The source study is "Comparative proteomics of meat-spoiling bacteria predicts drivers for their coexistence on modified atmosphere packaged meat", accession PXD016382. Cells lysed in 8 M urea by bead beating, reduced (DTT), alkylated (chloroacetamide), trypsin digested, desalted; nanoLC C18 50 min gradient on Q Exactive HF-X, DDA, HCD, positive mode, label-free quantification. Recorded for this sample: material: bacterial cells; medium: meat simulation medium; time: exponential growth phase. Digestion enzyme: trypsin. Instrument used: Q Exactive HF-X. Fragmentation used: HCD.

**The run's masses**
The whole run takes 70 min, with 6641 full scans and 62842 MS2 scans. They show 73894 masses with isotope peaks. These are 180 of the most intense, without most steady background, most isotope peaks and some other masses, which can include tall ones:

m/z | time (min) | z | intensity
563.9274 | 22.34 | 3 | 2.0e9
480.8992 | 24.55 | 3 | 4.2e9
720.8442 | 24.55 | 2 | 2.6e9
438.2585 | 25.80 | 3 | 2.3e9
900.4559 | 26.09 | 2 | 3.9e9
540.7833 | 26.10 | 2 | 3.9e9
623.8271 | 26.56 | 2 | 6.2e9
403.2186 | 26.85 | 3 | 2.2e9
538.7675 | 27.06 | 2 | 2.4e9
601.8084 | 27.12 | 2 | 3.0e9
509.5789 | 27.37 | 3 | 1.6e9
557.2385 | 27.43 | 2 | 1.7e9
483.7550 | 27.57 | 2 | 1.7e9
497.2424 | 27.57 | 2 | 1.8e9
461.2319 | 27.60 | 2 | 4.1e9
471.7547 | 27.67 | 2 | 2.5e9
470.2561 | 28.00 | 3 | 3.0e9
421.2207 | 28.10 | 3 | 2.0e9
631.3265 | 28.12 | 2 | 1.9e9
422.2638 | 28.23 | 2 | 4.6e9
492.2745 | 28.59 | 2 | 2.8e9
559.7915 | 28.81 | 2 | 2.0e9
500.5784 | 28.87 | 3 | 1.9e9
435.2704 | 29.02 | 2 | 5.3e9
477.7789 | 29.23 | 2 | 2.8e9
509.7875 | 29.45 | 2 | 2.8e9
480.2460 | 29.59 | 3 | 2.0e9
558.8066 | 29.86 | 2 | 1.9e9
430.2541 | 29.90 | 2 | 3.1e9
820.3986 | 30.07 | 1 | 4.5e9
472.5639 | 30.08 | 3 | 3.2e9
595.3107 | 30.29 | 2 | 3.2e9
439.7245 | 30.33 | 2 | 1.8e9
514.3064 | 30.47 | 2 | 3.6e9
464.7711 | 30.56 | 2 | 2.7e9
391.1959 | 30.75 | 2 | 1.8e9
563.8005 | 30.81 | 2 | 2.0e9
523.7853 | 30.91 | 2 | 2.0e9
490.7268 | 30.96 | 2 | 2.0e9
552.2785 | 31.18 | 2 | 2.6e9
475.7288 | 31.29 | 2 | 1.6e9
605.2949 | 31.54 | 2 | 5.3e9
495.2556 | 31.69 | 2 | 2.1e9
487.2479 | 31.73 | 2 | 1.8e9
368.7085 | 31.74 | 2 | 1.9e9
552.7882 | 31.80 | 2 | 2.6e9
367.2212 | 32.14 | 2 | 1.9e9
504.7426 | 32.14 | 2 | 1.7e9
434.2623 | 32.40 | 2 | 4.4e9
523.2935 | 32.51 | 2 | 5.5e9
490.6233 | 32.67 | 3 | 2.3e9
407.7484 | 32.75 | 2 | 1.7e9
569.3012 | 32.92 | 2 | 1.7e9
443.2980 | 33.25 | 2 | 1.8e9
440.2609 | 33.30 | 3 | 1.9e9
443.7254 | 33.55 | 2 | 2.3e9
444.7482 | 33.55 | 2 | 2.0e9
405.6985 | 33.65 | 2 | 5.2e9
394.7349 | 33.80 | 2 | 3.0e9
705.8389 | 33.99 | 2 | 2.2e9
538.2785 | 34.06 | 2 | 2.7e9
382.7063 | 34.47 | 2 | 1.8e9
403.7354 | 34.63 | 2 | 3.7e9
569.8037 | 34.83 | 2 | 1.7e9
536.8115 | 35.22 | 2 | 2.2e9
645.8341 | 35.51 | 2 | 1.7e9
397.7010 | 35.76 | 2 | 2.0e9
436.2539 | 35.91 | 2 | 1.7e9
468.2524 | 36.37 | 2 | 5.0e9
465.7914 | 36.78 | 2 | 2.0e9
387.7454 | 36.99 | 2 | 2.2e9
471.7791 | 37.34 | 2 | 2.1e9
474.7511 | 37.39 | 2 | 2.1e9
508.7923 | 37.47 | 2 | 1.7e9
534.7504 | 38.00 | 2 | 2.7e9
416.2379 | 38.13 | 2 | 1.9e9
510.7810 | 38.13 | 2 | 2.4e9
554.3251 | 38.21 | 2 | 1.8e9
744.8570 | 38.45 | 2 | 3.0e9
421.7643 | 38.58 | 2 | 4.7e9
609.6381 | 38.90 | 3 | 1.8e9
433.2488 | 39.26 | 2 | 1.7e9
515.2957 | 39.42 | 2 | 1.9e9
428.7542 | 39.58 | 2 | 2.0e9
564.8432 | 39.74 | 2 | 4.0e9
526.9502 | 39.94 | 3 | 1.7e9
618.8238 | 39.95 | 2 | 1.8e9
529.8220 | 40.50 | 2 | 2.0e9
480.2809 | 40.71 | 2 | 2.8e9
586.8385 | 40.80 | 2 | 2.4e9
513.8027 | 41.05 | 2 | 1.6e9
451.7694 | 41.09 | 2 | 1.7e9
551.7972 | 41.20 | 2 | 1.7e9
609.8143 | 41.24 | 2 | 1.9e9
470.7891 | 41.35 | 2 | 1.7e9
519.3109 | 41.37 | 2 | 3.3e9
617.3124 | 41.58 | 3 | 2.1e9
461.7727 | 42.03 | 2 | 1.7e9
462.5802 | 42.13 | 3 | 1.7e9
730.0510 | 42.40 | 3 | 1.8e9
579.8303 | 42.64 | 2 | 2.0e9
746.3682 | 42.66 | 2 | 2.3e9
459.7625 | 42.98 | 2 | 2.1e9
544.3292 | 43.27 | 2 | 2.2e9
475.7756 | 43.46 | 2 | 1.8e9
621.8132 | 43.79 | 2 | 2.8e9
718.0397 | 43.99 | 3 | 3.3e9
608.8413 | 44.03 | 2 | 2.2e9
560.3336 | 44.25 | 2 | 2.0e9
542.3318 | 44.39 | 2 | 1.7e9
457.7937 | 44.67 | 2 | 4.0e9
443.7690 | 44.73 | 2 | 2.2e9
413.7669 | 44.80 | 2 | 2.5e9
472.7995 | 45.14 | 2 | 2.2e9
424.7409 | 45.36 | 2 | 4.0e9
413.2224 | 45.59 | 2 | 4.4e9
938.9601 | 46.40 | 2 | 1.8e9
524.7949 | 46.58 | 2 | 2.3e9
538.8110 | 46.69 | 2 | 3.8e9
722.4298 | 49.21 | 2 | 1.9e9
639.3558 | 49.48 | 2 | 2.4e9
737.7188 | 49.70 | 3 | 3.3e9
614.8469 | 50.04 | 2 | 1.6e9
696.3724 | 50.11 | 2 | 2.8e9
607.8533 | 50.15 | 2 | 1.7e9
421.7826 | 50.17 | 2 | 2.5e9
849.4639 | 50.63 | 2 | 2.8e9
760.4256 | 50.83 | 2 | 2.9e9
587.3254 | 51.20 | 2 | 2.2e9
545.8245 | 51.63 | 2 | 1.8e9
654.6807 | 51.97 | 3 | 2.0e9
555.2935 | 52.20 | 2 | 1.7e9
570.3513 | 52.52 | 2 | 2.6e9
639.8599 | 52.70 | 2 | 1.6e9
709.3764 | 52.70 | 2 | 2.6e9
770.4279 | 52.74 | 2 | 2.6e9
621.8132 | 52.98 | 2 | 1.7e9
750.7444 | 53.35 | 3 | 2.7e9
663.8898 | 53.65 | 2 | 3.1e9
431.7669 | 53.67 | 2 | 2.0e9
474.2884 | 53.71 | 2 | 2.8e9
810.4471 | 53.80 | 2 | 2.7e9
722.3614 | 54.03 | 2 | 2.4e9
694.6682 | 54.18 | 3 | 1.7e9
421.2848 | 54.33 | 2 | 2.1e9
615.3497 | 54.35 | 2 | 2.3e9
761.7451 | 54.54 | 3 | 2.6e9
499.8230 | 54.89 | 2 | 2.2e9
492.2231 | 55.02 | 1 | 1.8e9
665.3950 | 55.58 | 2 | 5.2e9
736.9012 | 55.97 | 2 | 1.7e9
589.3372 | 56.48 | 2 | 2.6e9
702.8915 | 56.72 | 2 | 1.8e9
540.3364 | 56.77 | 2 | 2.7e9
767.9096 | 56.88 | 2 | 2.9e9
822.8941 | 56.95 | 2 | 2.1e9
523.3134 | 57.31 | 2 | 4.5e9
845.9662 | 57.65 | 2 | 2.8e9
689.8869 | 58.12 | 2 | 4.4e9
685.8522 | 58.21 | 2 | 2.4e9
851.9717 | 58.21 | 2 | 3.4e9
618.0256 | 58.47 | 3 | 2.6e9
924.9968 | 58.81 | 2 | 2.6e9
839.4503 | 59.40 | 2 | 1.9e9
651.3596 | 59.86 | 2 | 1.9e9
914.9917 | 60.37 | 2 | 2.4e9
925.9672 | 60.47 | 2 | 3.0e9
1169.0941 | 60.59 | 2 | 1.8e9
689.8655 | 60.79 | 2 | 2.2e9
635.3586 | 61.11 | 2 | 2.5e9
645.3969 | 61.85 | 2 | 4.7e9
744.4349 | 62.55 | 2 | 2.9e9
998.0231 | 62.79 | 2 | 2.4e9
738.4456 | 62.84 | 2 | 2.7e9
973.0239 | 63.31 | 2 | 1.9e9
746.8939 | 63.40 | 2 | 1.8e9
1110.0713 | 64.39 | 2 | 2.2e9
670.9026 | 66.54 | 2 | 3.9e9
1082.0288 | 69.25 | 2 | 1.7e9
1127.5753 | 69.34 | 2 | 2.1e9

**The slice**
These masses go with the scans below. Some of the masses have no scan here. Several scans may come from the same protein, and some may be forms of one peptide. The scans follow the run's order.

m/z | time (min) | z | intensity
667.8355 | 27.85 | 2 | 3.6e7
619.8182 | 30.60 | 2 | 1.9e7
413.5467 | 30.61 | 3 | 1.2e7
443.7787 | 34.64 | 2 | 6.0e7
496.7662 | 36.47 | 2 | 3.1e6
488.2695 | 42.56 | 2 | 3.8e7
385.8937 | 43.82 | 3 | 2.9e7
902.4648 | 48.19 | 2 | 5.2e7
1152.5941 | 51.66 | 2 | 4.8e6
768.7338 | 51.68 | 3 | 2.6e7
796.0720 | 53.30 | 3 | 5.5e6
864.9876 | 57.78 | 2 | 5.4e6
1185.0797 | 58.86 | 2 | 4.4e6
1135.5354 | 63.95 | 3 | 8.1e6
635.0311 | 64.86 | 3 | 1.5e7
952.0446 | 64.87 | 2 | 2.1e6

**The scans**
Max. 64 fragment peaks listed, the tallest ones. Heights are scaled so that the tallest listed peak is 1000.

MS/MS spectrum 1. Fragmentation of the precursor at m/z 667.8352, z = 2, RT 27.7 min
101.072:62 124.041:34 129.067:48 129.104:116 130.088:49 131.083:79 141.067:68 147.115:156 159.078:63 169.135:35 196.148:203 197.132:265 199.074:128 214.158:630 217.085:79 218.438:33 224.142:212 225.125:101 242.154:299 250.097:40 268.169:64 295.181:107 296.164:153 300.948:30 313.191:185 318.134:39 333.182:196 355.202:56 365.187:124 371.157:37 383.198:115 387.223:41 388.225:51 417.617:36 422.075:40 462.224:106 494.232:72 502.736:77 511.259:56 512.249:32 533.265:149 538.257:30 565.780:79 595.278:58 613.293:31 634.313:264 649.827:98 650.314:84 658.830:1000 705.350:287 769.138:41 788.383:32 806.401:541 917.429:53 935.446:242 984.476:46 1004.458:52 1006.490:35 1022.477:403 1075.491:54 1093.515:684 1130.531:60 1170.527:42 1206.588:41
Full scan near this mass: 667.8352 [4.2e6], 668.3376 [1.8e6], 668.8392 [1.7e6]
Proposed sequence: QLASETATAEGEK
Probability correct: 99%
Fragment ions: 658.83 -> prec-H2O++, 1093.52 -> y11, 214.16 -> a2, 806.40 -> y8, 1022.48 -> y10, 242.15 -> b2, 705.35 -> y7, 634.31 -> y6, 935.45 -> y9, 224.14 -> b2-H2O, 333.18 -> y3, 313.19 -> b3, 147.12 -> y1, 296.16 -> b3-NH3, 533.27 -> y5, 199.07 -> SE-H2O internal, 129.10 -> y1-H2O, 383.20 -> b4-NH3, 295.18 -> b3-H2O, 462.22 -> y4, 225.13 -> b2-NH3, 217.09 -> SE internal, 131.08 -> AS-CO internal, 502.74 -> y10-H2O++, 141.07 -> AS-H2O internal, 159.08 -> AS internal, 101.07 -> a1, 511.26 -> b5-H2O, 917.43 -> y9-H2O, 1004.46 -> y10-H2O, 130.09 -> y1-NH3, 984.48 -> b10-H2O, 318.13 -> SET internal, 788.38 -> y8-H2O, 613.29 -> b6-NH3, 538.26 -> y11-H2O++

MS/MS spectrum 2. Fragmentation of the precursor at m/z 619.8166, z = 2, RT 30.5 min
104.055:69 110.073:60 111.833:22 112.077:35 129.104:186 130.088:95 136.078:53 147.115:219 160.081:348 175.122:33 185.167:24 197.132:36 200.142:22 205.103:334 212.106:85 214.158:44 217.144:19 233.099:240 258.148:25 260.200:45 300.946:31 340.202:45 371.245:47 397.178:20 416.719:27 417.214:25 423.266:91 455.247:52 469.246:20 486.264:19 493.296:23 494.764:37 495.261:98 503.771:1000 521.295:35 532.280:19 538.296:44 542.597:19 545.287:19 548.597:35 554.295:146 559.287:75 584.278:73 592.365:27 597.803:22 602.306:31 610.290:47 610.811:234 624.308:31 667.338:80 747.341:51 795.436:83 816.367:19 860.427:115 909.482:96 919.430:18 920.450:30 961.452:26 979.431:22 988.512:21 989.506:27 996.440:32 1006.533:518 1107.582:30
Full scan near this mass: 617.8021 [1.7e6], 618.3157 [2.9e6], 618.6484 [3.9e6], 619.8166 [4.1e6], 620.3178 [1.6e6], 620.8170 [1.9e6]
Proposed sequence: MTPNKEDYLK
Probability correct: 99%
Fragment ions: 503.77 -> y8++, 1006.53 -> y8, 205.10 -> a2, 233.10 -> b2, 610.81 -> prec-H2O++, 147.12 -> y1, 129.10 -> y1-H2O, 554.30 -> y9++, 495.26 -> y8-NH3++, 909.48 -> y7, 130.09 -> y1-NH3, 423.27 -> y3, 212.11 -> PN internal, 795.44 -> y6, 667.34 -> y5, 584.28 -> PNKED internal, 104.06 -> M immonium, 136.08 -> Y immonium, 455.25 -> y7++, 747.34 -> PNKEDY internal, 340.20 -> PNK internal, 260.20 -> y2, 538.30 -> y4, 494.76 -> y8-H2O++, 1107.58 -> y9, 989.51 -> y8-NH3, 258.15 -> KE internal, 979.43 -> b8, 469.25 -> PNKE internal, 545.29 -> y9-H2O++, 816.37 -> b7

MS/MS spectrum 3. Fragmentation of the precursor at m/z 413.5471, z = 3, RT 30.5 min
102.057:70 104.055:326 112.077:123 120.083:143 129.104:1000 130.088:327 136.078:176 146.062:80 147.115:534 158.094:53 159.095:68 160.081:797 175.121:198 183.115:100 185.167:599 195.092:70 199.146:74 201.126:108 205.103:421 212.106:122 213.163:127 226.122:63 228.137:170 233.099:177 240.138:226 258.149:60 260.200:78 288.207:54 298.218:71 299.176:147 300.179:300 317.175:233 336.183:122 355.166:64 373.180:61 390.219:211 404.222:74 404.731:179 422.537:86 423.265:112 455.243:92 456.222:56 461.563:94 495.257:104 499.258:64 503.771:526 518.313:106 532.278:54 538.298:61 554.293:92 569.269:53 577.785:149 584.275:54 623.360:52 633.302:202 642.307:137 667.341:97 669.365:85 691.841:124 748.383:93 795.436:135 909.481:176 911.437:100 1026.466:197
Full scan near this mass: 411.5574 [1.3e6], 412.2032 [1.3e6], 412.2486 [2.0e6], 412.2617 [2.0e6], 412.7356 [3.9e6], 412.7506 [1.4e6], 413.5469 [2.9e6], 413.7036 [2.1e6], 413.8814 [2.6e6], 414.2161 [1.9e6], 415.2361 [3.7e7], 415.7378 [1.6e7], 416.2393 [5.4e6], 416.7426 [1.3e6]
The same neutral mass as scan 2, at another charge and at about the same time. The peaks in common include scan 2's y3, y4, y5, y6, y7, y7++, y8++ and y9++.
Proposed sequence: MTPNKEDYLK
Probability correct: 99%
Fragment ions: 129.10 -> y1-H2O, 147.12 -> y1, 503.77 -> y8++, 205.10 -> a2, 130.09 -> y1-NH3, 104.06 -> M immonium, 233.10 -> b2, 909.48 -> y7, 136.08 -> Y immonium, 795.44 -> y6, 336.18 -> y8+++, 423.27 -> y3, 495.26 -> y8-NH3++, 667.34 -> y5, 554.29 -> y9++, 455.24 -> y7++, 260.20 -> y2, 102.06 -> E immonium, 355.17 -> KED-H2O internal, 538.30 -> y4, 373.18 -> KED internal, 584.28 -> PNKED internal

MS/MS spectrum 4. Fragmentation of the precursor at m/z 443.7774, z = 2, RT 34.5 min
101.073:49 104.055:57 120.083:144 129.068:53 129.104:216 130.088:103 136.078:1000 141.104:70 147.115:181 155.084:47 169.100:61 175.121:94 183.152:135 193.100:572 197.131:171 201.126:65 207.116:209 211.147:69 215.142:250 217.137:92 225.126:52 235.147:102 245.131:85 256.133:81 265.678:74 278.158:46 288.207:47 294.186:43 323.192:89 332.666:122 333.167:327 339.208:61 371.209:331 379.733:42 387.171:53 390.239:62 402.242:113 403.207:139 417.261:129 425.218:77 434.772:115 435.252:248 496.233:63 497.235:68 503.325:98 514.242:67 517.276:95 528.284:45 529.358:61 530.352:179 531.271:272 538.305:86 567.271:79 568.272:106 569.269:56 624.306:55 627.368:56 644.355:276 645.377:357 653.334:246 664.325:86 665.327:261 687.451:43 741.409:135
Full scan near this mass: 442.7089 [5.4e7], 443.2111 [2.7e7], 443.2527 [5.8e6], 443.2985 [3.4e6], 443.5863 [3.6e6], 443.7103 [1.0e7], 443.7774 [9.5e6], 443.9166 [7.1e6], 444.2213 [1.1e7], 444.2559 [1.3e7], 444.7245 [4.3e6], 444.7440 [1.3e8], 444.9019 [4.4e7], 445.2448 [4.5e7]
Proposed sequence: QAALLATAK
Probability correct: 90%
Fragment ions: 435.25 -> prec-NH3++, 147.12 -> y1, 434.77 -> prec-H2O++, 130.09 -> y1-NH3, 503.33 -> y5, 201.13 -> y2-NH3, 390.24 -> y4, 101.07 -> a1, 687.45 -> y7

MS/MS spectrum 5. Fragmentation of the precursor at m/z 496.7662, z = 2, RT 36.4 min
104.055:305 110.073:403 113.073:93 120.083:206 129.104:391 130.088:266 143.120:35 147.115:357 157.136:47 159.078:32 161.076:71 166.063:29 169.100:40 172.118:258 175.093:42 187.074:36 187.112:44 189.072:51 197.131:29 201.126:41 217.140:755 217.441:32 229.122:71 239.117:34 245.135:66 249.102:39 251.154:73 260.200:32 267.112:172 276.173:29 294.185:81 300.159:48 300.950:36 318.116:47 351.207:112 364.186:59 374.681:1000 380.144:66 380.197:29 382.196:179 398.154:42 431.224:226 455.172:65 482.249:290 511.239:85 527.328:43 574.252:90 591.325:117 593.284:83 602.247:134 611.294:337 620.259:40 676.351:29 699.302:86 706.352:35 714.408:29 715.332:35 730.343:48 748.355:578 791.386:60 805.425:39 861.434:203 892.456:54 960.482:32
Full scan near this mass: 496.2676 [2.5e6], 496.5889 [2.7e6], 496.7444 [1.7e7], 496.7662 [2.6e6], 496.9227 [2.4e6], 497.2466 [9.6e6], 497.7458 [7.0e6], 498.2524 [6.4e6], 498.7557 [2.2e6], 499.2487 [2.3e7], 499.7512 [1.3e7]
Proposed sequence: none found

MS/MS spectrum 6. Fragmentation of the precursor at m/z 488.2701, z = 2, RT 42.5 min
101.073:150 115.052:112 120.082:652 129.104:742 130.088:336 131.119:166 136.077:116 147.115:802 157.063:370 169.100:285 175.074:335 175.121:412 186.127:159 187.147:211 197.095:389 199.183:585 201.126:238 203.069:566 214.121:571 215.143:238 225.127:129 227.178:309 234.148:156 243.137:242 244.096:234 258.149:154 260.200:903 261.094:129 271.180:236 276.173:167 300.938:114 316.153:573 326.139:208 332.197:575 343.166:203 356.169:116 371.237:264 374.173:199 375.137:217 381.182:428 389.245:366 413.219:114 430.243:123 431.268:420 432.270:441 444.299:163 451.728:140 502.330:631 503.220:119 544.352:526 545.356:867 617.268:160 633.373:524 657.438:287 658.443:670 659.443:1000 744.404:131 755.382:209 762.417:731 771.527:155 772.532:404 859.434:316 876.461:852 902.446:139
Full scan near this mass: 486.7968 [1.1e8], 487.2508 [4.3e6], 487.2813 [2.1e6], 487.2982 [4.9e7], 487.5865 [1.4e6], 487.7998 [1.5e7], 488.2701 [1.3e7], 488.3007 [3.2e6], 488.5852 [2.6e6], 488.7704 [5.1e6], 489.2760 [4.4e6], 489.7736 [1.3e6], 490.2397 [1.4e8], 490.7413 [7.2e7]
Proposed sequence: VNEMIELK
Probability correct: 99%
Fragment ions: 260.20 -> y2, 876.46 -> y7, 147.12 -> y1, 129.10 -> y1-H2O, 762.42 -> y6, 502.33 -> y4, 214.12 -> b2, 633.37 -> y5, 197.10 -> b2-NH3, 389.25 -> y3, 130.09 -> y1-NH3, 859.43 -> y7-NH3, 371.24 -> y3-H2O, 375.14 -> NEM internal, 326.14 -> b3-NH3, 343.17 -> b3, 186.13 -> a2, 744.40 -> y6-H2O, 503.22 -> EMIE internal

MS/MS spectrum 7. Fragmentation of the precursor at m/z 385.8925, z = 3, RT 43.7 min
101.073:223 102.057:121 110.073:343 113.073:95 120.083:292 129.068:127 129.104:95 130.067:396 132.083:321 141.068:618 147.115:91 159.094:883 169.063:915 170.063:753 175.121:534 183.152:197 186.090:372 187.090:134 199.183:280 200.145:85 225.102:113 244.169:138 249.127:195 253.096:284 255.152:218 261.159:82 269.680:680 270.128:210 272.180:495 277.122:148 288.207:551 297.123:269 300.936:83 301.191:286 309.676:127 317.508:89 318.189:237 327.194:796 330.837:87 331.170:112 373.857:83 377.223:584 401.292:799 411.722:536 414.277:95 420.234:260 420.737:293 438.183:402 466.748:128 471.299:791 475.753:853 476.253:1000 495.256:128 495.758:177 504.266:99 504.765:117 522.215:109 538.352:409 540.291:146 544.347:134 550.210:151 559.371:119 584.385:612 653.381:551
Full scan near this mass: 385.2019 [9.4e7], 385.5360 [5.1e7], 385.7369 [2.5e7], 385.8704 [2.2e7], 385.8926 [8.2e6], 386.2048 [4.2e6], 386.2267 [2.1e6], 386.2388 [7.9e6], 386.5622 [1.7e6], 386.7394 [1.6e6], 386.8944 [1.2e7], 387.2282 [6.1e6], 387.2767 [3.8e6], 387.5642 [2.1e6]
Proposed sequence: IIFELGGAHAK
Probability correct: 80%
Fragment ions: 327.19 -> y7++, 653.38 -> y7, 110.07 -> H immonium, 120.08 -> F immonium, 199.18 -> a2, 540.29 -> y6, 147.12 -> y1

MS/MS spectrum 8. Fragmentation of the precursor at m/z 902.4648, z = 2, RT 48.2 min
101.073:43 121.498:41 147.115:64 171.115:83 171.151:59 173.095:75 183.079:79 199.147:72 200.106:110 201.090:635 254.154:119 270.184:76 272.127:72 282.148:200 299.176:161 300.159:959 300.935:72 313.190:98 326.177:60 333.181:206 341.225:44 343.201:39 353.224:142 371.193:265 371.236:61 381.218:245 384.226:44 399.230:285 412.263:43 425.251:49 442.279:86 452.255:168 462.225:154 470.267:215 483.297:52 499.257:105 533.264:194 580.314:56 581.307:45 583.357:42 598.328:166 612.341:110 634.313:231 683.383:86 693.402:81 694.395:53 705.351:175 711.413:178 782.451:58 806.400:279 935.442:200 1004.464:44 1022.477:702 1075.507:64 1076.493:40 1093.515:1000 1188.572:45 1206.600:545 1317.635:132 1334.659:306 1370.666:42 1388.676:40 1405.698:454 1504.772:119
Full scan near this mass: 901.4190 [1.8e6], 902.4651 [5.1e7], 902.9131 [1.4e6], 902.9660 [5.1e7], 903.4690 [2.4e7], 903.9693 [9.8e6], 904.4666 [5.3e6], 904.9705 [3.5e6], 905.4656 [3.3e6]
Compared with scan 1, the neutral mass is about 469.26 Da heavier. Recurring here: that scan's y4, y5, y6, y7, y8, y9, y10 and y11. Moved by the same mass: scan 1's b2 to 711.41 (b7 here), b3 to 782.45 (b8 here).
Proposed sequence: EAVVAQLASETATAEGEK
Probability correct: 99%
Fragment ions: 1093.52 -> y11, 300.16 -> b3, 1022.48 -> y10, 201.09 -> b2, 1206.60 -> y12, 1405.70 -> y14, 1334.66 -> y13, 399.23 -> b4, 806.40 -> y8, 381.22 -> b4-H2O, 634.31 -> y6, 470.27 -> b5, 333.18 -> y3, 282.15 -> b3-H2O, 935.44 -> y9, 533.26 -> y5, 711.41 -> b7, 705.35 -> y7, 452.26 -> b5-H2O, 598.33 -> b6, 299.18 -> VAQ internal, 462.23 -> y4, 1317.64 -> y13-NH3, 1504.77 -> y15, 200.11 -> AQ internal, 313.19 -> AQL internal, 171.12 -> AV internal, 693.40 -> b7-H2O, 183.08 -> b2-H2O, 270.18 -> AVV internal, 173.10 -> a2, 199.15 -> VV internal, 1075.51 -> y11-H2O, 147.12 -> y1, 371.24 -> a4, 171.15 -> VV-CO internal, 782.45 -> b8, 580.31 -> b6-H2O, 581.31 -> b6-NH3, 384.23 -> AQLA internal, 341.23 -> AVVA internal, 1004.46 -> y10-H2O, 412.26 -> VAQL internal, 101.07 -> Q immonium, 1388.68 -> y14-NH3, 1076.49 -> y11-NH3

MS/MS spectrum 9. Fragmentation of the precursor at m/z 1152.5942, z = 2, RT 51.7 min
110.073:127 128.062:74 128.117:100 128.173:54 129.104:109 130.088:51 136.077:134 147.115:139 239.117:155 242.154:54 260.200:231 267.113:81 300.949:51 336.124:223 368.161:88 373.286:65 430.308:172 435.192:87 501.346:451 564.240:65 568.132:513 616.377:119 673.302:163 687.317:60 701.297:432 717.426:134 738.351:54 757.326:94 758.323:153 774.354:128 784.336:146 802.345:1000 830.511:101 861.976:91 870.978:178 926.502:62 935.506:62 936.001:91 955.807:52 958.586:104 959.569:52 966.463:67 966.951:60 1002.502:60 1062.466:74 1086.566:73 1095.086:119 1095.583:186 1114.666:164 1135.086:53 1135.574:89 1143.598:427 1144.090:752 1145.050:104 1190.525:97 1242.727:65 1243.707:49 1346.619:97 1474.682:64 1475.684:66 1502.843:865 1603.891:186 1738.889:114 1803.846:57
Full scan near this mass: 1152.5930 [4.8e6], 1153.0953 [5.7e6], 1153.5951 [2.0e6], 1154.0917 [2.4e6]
Proposed sequence: DGYVEHTPYQGVQLTDAGLLK
Probability correct: 99%
Fragment ions: 802.35 -> b7, 1502.84 -> y14, 1144.09 -> prec-NH3++, 501.35 -> y5, 701.30 -> b6, 1143.60 -> prec-H2O++, 260.20 -> y2, 336.12 -> b3, 1095.58 -> y20++ isotope, 1603.89 -> y15, 870.98 -> y16++, 430.31 -> y4, 1114.67 -> y11, 673.30 -> a6, 239.12 -> HT internal, 784.34 -> b7-H2O, 147.12 -> y1, 136.08 -> Y immonium, 717.43 -> y7, 774.35 -> a7, 110.07 -> H immonium, 616.38 -> y6, 1095.09 -> y20++, 129.10 -> y1-H2O, 830.51 -> y8, 1346.62 -> b12, 1190.53 -> b10, 861.98 -> y16-H2O++, 936.00 -> y17++ isotope, 368.16 -> EHT internal, 435.19 -> b4, 267.11 -> EH internal, 1062.47 -> b9, 1086.57 -> y20-NH3++, 966.46 -> b18++, 1475.68 -> b13 isotope, 1242.73 -> y12, 373.29 -> y3, 564.24 -> b5, 1474.68 -> b13, 935.51 -> y17++, 926.50 -> y17-H2O++, 1803.85 -> b16, 242.15 -> QL internal, 130.09 -> y1-NH3

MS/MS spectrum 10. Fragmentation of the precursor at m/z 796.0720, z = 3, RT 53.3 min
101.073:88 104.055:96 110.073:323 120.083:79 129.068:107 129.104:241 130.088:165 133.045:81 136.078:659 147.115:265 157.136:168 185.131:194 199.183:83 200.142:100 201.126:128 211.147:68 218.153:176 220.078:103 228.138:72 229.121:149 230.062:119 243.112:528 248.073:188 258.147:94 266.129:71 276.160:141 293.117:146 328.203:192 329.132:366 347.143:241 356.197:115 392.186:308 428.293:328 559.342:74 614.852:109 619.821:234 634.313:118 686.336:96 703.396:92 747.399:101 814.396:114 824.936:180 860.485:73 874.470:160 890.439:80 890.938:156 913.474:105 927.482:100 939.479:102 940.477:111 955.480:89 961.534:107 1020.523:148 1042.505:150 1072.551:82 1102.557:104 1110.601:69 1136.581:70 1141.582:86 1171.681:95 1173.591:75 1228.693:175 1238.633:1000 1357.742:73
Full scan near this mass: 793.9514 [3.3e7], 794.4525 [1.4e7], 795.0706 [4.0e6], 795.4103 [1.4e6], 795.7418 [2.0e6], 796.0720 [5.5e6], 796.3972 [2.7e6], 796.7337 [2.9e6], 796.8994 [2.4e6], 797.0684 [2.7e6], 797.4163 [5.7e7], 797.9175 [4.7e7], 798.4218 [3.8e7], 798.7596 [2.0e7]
Proposed sequence: C(cam)SVYEVGAYEGPITLIKDDEK
Probability correct: 90%
Fragment ions: 136.08 -> Y immonium, 329.13 -> b3-H2O, 392.19 -> VYE internal, 147.12 -> y1, 129.10 -> y1-H2O, 347.14 -> b3, 248.07 -> b2, 824.94 -> y15++, 1228.69 -> y11, 130.09 -> y1-NH3, 874.47 -> y16++, 1020.52 -> y18++, 276.16 -> y2, 230.06 -> b2-H2O, 634.31 -> y5, 614.85 -> y11++, 961.53 -> y8, 220.08 -> a2, 747.40 -> y6, 1171.68 -> y10, 258.15 -> y2-H2O, 133.05 -> a1, 1357.74 -> y12, 860.49 -> y7, 228.14 -> VGA internal

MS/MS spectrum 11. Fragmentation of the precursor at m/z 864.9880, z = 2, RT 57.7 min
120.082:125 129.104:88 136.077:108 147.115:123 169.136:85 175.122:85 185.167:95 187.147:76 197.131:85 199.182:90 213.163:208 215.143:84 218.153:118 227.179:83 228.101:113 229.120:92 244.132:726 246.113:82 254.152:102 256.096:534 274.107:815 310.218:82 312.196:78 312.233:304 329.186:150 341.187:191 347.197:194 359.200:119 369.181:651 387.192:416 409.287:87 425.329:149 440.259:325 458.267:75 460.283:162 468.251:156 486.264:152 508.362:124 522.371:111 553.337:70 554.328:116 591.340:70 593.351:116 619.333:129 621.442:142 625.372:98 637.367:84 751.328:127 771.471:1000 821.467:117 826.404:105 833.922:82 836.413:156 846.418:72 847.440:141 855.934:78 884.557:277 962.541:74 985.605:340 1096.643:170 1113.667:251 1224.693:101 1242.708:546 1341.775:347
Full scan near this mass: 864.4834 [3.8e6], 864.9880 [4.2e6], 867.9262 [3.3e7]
Proposed sequence: DGTIVEQTLPTLIEAK picked at isotope +1
Probability correct: 99%
Fragment ions: 771.47 -> y7, 274.11 -> b3, 369.18 -> b4-H2O, 1242.71 -> y11, 256.10 -> b3-H2O, 387.19 -> b4, 1341.78 -> y12, 985.61 -> y9, 440.26 -> QTLP internal, 884.56 -> y8, 1113.67 -> y10, 213.16 -> IV internal, 347.20 -> y3, 1096.64 -> y10-NH3, 460.28 -> y4, 468.25 -> b5-H2O, 486.26 -> b5, 329.19 -> y3-H2O, 147.12 -> y1, 359.20 -> a4, 218.15 -> y2, 554.33 -> PTLIE internal, 826.40 -> b8-H2O, 1224.69 -> y11-H2O, 185.17 -> IV-CO internal, 229.12 -> VE internal, 199.18 -> LI-CO internal, 129.10 -> y1-H2O, 197.13 -> TI-H2O internal, 215.14 -> TI internal, 227.18 -> LI internal, 246.11 -> a3, 312.20 -> TLP internal, 187.15 -> TI-CO internal, 458.27 -> a5

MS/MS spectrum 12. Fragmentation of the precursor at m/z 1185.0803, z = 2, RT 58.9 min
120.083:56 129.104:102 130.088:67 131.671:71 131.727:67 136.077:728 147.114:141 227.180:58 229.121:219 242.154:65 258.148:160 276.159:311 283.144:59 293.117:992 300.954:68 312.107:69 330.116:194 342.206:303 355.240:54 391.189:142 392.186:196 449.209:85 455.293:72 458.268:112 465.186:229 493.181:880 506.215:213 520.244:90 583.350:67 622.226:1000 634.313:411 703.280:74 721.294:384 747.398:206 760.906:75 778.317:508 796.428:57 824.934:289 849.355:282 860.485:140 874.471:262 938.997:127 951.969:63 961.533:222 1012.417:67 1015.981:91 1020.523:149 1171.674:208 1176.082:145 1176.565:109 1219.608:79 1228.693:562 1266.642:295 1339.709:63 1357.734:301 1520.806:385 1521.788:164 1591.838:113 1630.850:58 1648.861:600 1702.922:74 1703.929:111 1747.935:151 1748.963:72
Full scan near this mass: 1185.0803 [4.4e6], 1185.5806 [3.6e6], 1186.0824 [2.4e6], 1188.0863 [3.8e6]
Against scan 10, the neutral mass is about 17.05 Da lighter. The peaks in common include scan 10's y7, y8, y10, y11, y12, y15++, y16++ and y18++.
Proposed sequence: C(pyrocam)SVYEVGAYEGPITLIKDDEK
Probability correct: 70%
Fragment ions: 622.23 -> b5, 293.12 -> YE internal, 493.18 -> b4, 136.08 -> Y immonium, 1648.86 -> y15, 1228.69 -> y11, 778.32 -> b7, 634.31 -> y5, 1520.81 -> y13, 721.29 -> b6, 276.16 -> y2, 1357.73 -> y12, 824.93 -> y15++, 849.36 -> b8, 874.47 -> y16++, 465.19 -> a4, 961.53 -> y8, 229.12 -> EV internal, 506.22 -> y4, 1171.67 -> y10, 747.40 -> y6, 392.19 -> VYE internal, 330.12 -> b3, 258.15 -> y2-H2O, 1747.94 -> y16, 1020.52 -> y18++, 1176.08 -> prec-H2O++, 391.19 -> y3, 147.11 -> y1, 860.49 -> y7, 939.00 -> y17++, 1591.84 -> y14, 1176.57 -> prec-NH3++, 129.10 -> y1-H2O, 449.21 -> YEVG internal, 760.91 -> y13++, 703.28 -> b6-H2O, 312.11 -> b3-H2O, 1012.42 -> b9, 130.09 -> y1-NH3, 227.18 -> LI internal, 1630.85 -> y15-H2O, 796.43 -> y14++

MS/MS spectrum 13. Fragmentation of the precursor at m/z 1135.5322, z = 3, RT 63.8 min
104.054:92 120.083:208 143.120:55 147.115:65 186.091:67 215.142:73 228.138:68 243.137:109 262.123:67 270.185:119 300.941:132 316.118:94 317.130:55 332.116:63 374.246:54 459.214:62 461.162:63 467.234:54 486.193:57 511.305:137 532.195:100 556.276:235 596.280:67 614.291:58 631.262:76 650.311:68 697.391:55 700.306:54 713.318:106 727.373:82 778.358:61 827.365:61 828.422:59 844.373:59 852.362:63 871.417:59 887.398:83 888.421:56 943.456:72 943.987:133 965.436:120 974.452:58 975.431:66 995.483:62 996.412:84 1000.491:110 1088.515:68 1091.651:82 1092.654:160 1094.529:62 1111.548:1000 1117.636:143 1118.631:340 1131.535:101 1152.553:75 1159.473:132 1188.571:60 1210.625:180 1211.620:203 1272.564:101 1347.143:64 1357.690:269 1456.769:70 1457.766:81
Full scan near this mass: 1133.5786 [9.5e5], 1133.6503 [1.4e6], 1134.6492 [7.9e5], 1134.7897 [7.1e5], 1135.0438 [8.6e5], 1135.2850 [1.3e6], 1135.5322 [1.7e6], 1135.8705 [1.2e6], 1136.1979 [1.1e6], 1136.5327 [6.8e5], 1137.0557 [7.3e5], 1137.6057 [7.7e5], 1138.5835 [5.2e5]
Proposed sequence: none found

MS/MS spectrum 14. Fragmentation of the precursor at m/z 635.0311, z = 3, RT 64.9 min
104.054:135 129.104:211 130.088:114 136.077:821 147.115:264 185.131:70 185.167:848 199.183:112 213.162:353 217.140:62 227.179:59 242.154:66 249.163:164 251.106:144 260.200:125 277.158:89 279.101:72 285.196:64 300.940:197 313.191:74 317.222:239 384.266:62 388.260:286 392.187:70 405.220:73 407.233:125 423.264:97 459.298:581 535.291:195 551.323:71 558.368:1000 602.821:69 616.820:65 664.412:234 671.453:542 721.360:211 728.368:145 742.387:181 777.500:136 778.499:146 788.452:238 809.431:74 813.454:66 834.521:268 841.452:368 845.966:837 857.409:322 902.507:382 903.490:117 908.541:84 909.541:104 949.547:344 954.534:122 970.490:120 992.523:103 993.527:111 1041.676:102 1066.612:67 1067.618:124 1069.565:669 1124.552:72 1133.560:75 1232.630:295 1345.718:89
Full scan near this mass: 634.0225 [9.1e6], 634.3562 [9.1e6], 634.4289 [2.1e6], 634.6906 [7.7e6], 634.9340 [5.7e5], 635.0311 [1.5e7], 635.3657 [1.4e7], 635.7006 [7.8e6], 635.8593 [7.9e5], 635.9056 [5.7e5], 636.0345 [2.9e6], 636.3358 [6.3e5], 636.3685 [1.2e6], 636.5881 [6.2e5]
Proposed sequence: VLDDRELLDYLVAAGLK
Probability correct: 99%
Fragment ions: 558.37 -> y6, 185.17 -> a2, 845.97 -> y15++, 136.08 -> Y immonium, 1069.57 -> b9, 459.30 -> y5, 671.45 -> y7, 902.51 -> y16++, 841.45 -> b7, 213.16 -> b2, 949.55 -> y9, 1232.63 -> b10, 388.26 -> y4, 834.52 -> y8, 147.12 -> y1, 317.22 -> y3, 788.45 -> y14++, 129.10 -> y1-H2O, 535.29 -> b9++, 249.16 -> YL-CO internal, 728.37 -> b6, 251.11 -> DY-CO internal, 260.20 -> y2, 954.53 -> b8, 130.09 -> y1-NH3, 199.18 -> LL-CO internal, 277.16 -> YL internal, 1345.72 -> b11, 313.19 -> AAGL internal, 279.10 -> DY internal, 392.19 -> LDY internal, 242.15 -> VAA internal, 813.45 -> a7, 616.82 -> b10++, 227.18 -> LL internal
Looks chimeric with: KYTAQEISAMILQYLK/3 at m/z 634.02, with 423.26 -> y3, 551.32 -> y4, 664.41 -> y5, 721.36 -> b6, 777.50 -> y6, 908.54 -> y7, 992.52 -> b9, 1066.61 -> y9

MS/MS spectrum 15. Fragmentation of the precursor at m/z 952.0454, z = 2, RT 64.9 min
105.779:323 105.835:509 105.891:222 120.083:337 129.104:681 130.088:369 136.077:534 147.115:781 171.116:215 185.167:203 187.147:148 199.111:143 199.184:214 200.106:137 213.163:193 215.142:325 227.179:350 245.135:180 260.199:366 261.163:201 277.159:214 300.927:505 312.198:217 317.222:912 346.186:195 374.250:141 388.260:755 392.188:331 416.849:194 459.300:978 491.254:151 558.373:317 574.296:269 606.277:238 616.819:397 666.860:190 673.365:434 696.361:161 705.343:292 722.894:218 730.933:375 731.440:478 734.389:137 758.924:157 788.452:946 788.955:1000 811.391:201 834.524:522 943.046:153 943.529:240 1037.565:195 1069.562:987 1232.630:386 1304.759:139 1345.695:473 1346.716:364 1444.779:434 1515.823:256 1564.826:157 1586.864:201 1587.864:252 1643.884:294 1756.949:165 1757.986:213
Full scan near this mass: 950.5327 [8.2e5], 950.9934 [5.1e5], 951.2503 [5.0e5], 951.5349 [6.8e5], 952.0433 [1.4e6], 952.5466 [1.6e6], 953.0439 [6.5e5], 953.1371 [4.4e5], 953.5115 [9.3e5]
Same neutral mass as scan 14, in a different charge state and at about the same time. Shared peaks include scan 14's y1, y2, y3, y4, y5, y6, y8 and y14++.
Proposed sequence: VLDDRELLDYLVAAGLK
Probability correct: 99%
Fragment ions: 788.96 -> y14++ isotope, 1069.56 -> b9, 459.30 -> y5, 788.45 -> y14++, 317.22 -> y3, 147.12 -> y1, 388.26 -> y4, 129.10 -> y1-H2O, 136.08 -> Y immonium, 834.52 -> y8, 731.44 -> y13++ isotope, 1345.70 -> b11, 1444.78 -> b12, 673.37 -> b11++, 616.82 -> b10++, 1232.63 -> b10, 730.93 -> y13++, 130.09 -> y1-NH3, 260.20 -> y2, 227.18 -> LL internal, 392.19 -> LDY internal, 558.37 -> y6, 1643.88 -> b15, 1515.82 -> b13, 1587.86 -> b14 isotope, 943.53 -> prec-NH3++, 722.89 -> b12++, 171.12 -> VA internal, 277.16 -> YL internal, 199.18 -> LL-CO internal, 185.17 -> a2, 1586.86 -> b14, 213.16 -> b2, 1756.95 -> b16, 943.05 -> prec-H2O++, 491.25 -> DYLV internal, 1304.76 -> y12, 200.11 -> AAG internal

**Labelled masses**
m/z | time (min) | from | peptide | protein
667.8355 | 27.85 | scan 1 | QLASETATAEGEK | NlpC/P60 family protein (A0AAW9JUT5)
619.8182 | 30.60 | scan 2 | MTPNKEDYLK | Manganese transport regulator (A0AAW9K1T2)
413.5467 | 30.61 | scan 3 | MTPNKEDYLK | Manganese transport regulator (A0AAW9K1T2)
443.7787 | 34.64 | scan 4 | QAALLATAK | NlpC/P60 family protein (A0AAW9JUT5)
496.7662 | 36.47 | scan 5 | unknown | -
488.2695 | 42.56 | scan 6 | VNEMIELK | Manganese transport regulator (A0AAW9K1T2)
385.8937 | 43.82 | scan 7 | IIFELGGAHAK (uncertain) | Manganese transport regulator (A0AAW9K1T2), if the peptide is right
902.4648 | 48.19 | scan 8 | EAVVAQLASETATAEGEK | NlpC/P60 family protein (A0AAW9JUT5)
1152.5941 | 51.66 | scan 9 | DGYVEHTPYQGVQLTDAGLLK | Manganese transport regulator (A0AAW9K1T2)
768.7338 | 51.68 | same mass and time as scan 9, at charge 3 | DGYVEHTPYQGVQLTDAGLLK | Manganese transport regulator (A0AAW9K1T2)
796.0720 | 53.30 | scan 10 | C(cam)SVYEVGAYEGPITLIKDDEK | Manganese transport regulator (A0AAW9K1T2)
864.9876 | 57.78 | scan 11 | DGTIVEQTLPTLIEAK picked at isotope +1 | Manganese transport regulator (A0AAW9K1T2)
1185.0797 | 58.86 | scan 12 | C(pyrocam)SVYEVGAYEGPITLIKDDEK (uncertain) | Manganese transport regulator (A0AAW9K1T2), if the peptide is right
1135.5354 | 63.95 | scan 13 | unknown | -
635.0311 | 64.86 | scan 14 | VLDDRELLDYLVAAGLK | Manganese transport regulator (A0AAW9K1T2)
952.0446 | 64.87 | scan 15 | VLDDRELLDYLVAAGLK | Manganese transport regulator (A0AAW9K1T2)

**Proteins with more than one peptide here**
- Scans 1, 4 and 8: 3 peptides of NlpC/P60 family protein (RAK27_06755, A0AAW9JUT5). These scans cover residues 197-214 and 227-235 of its 439 residues.
- Scans 2, 3, 6, 9, 10, 11, 14 and 15: 6 peptides of Manganese transport regulator (RAK27_06355, A0AAW9K1T2). These scans cover residues 1-10, 48-68, 133-156, 158-174 and 179-199 of its 215 residues. Scans 7 and 12 may belong here too.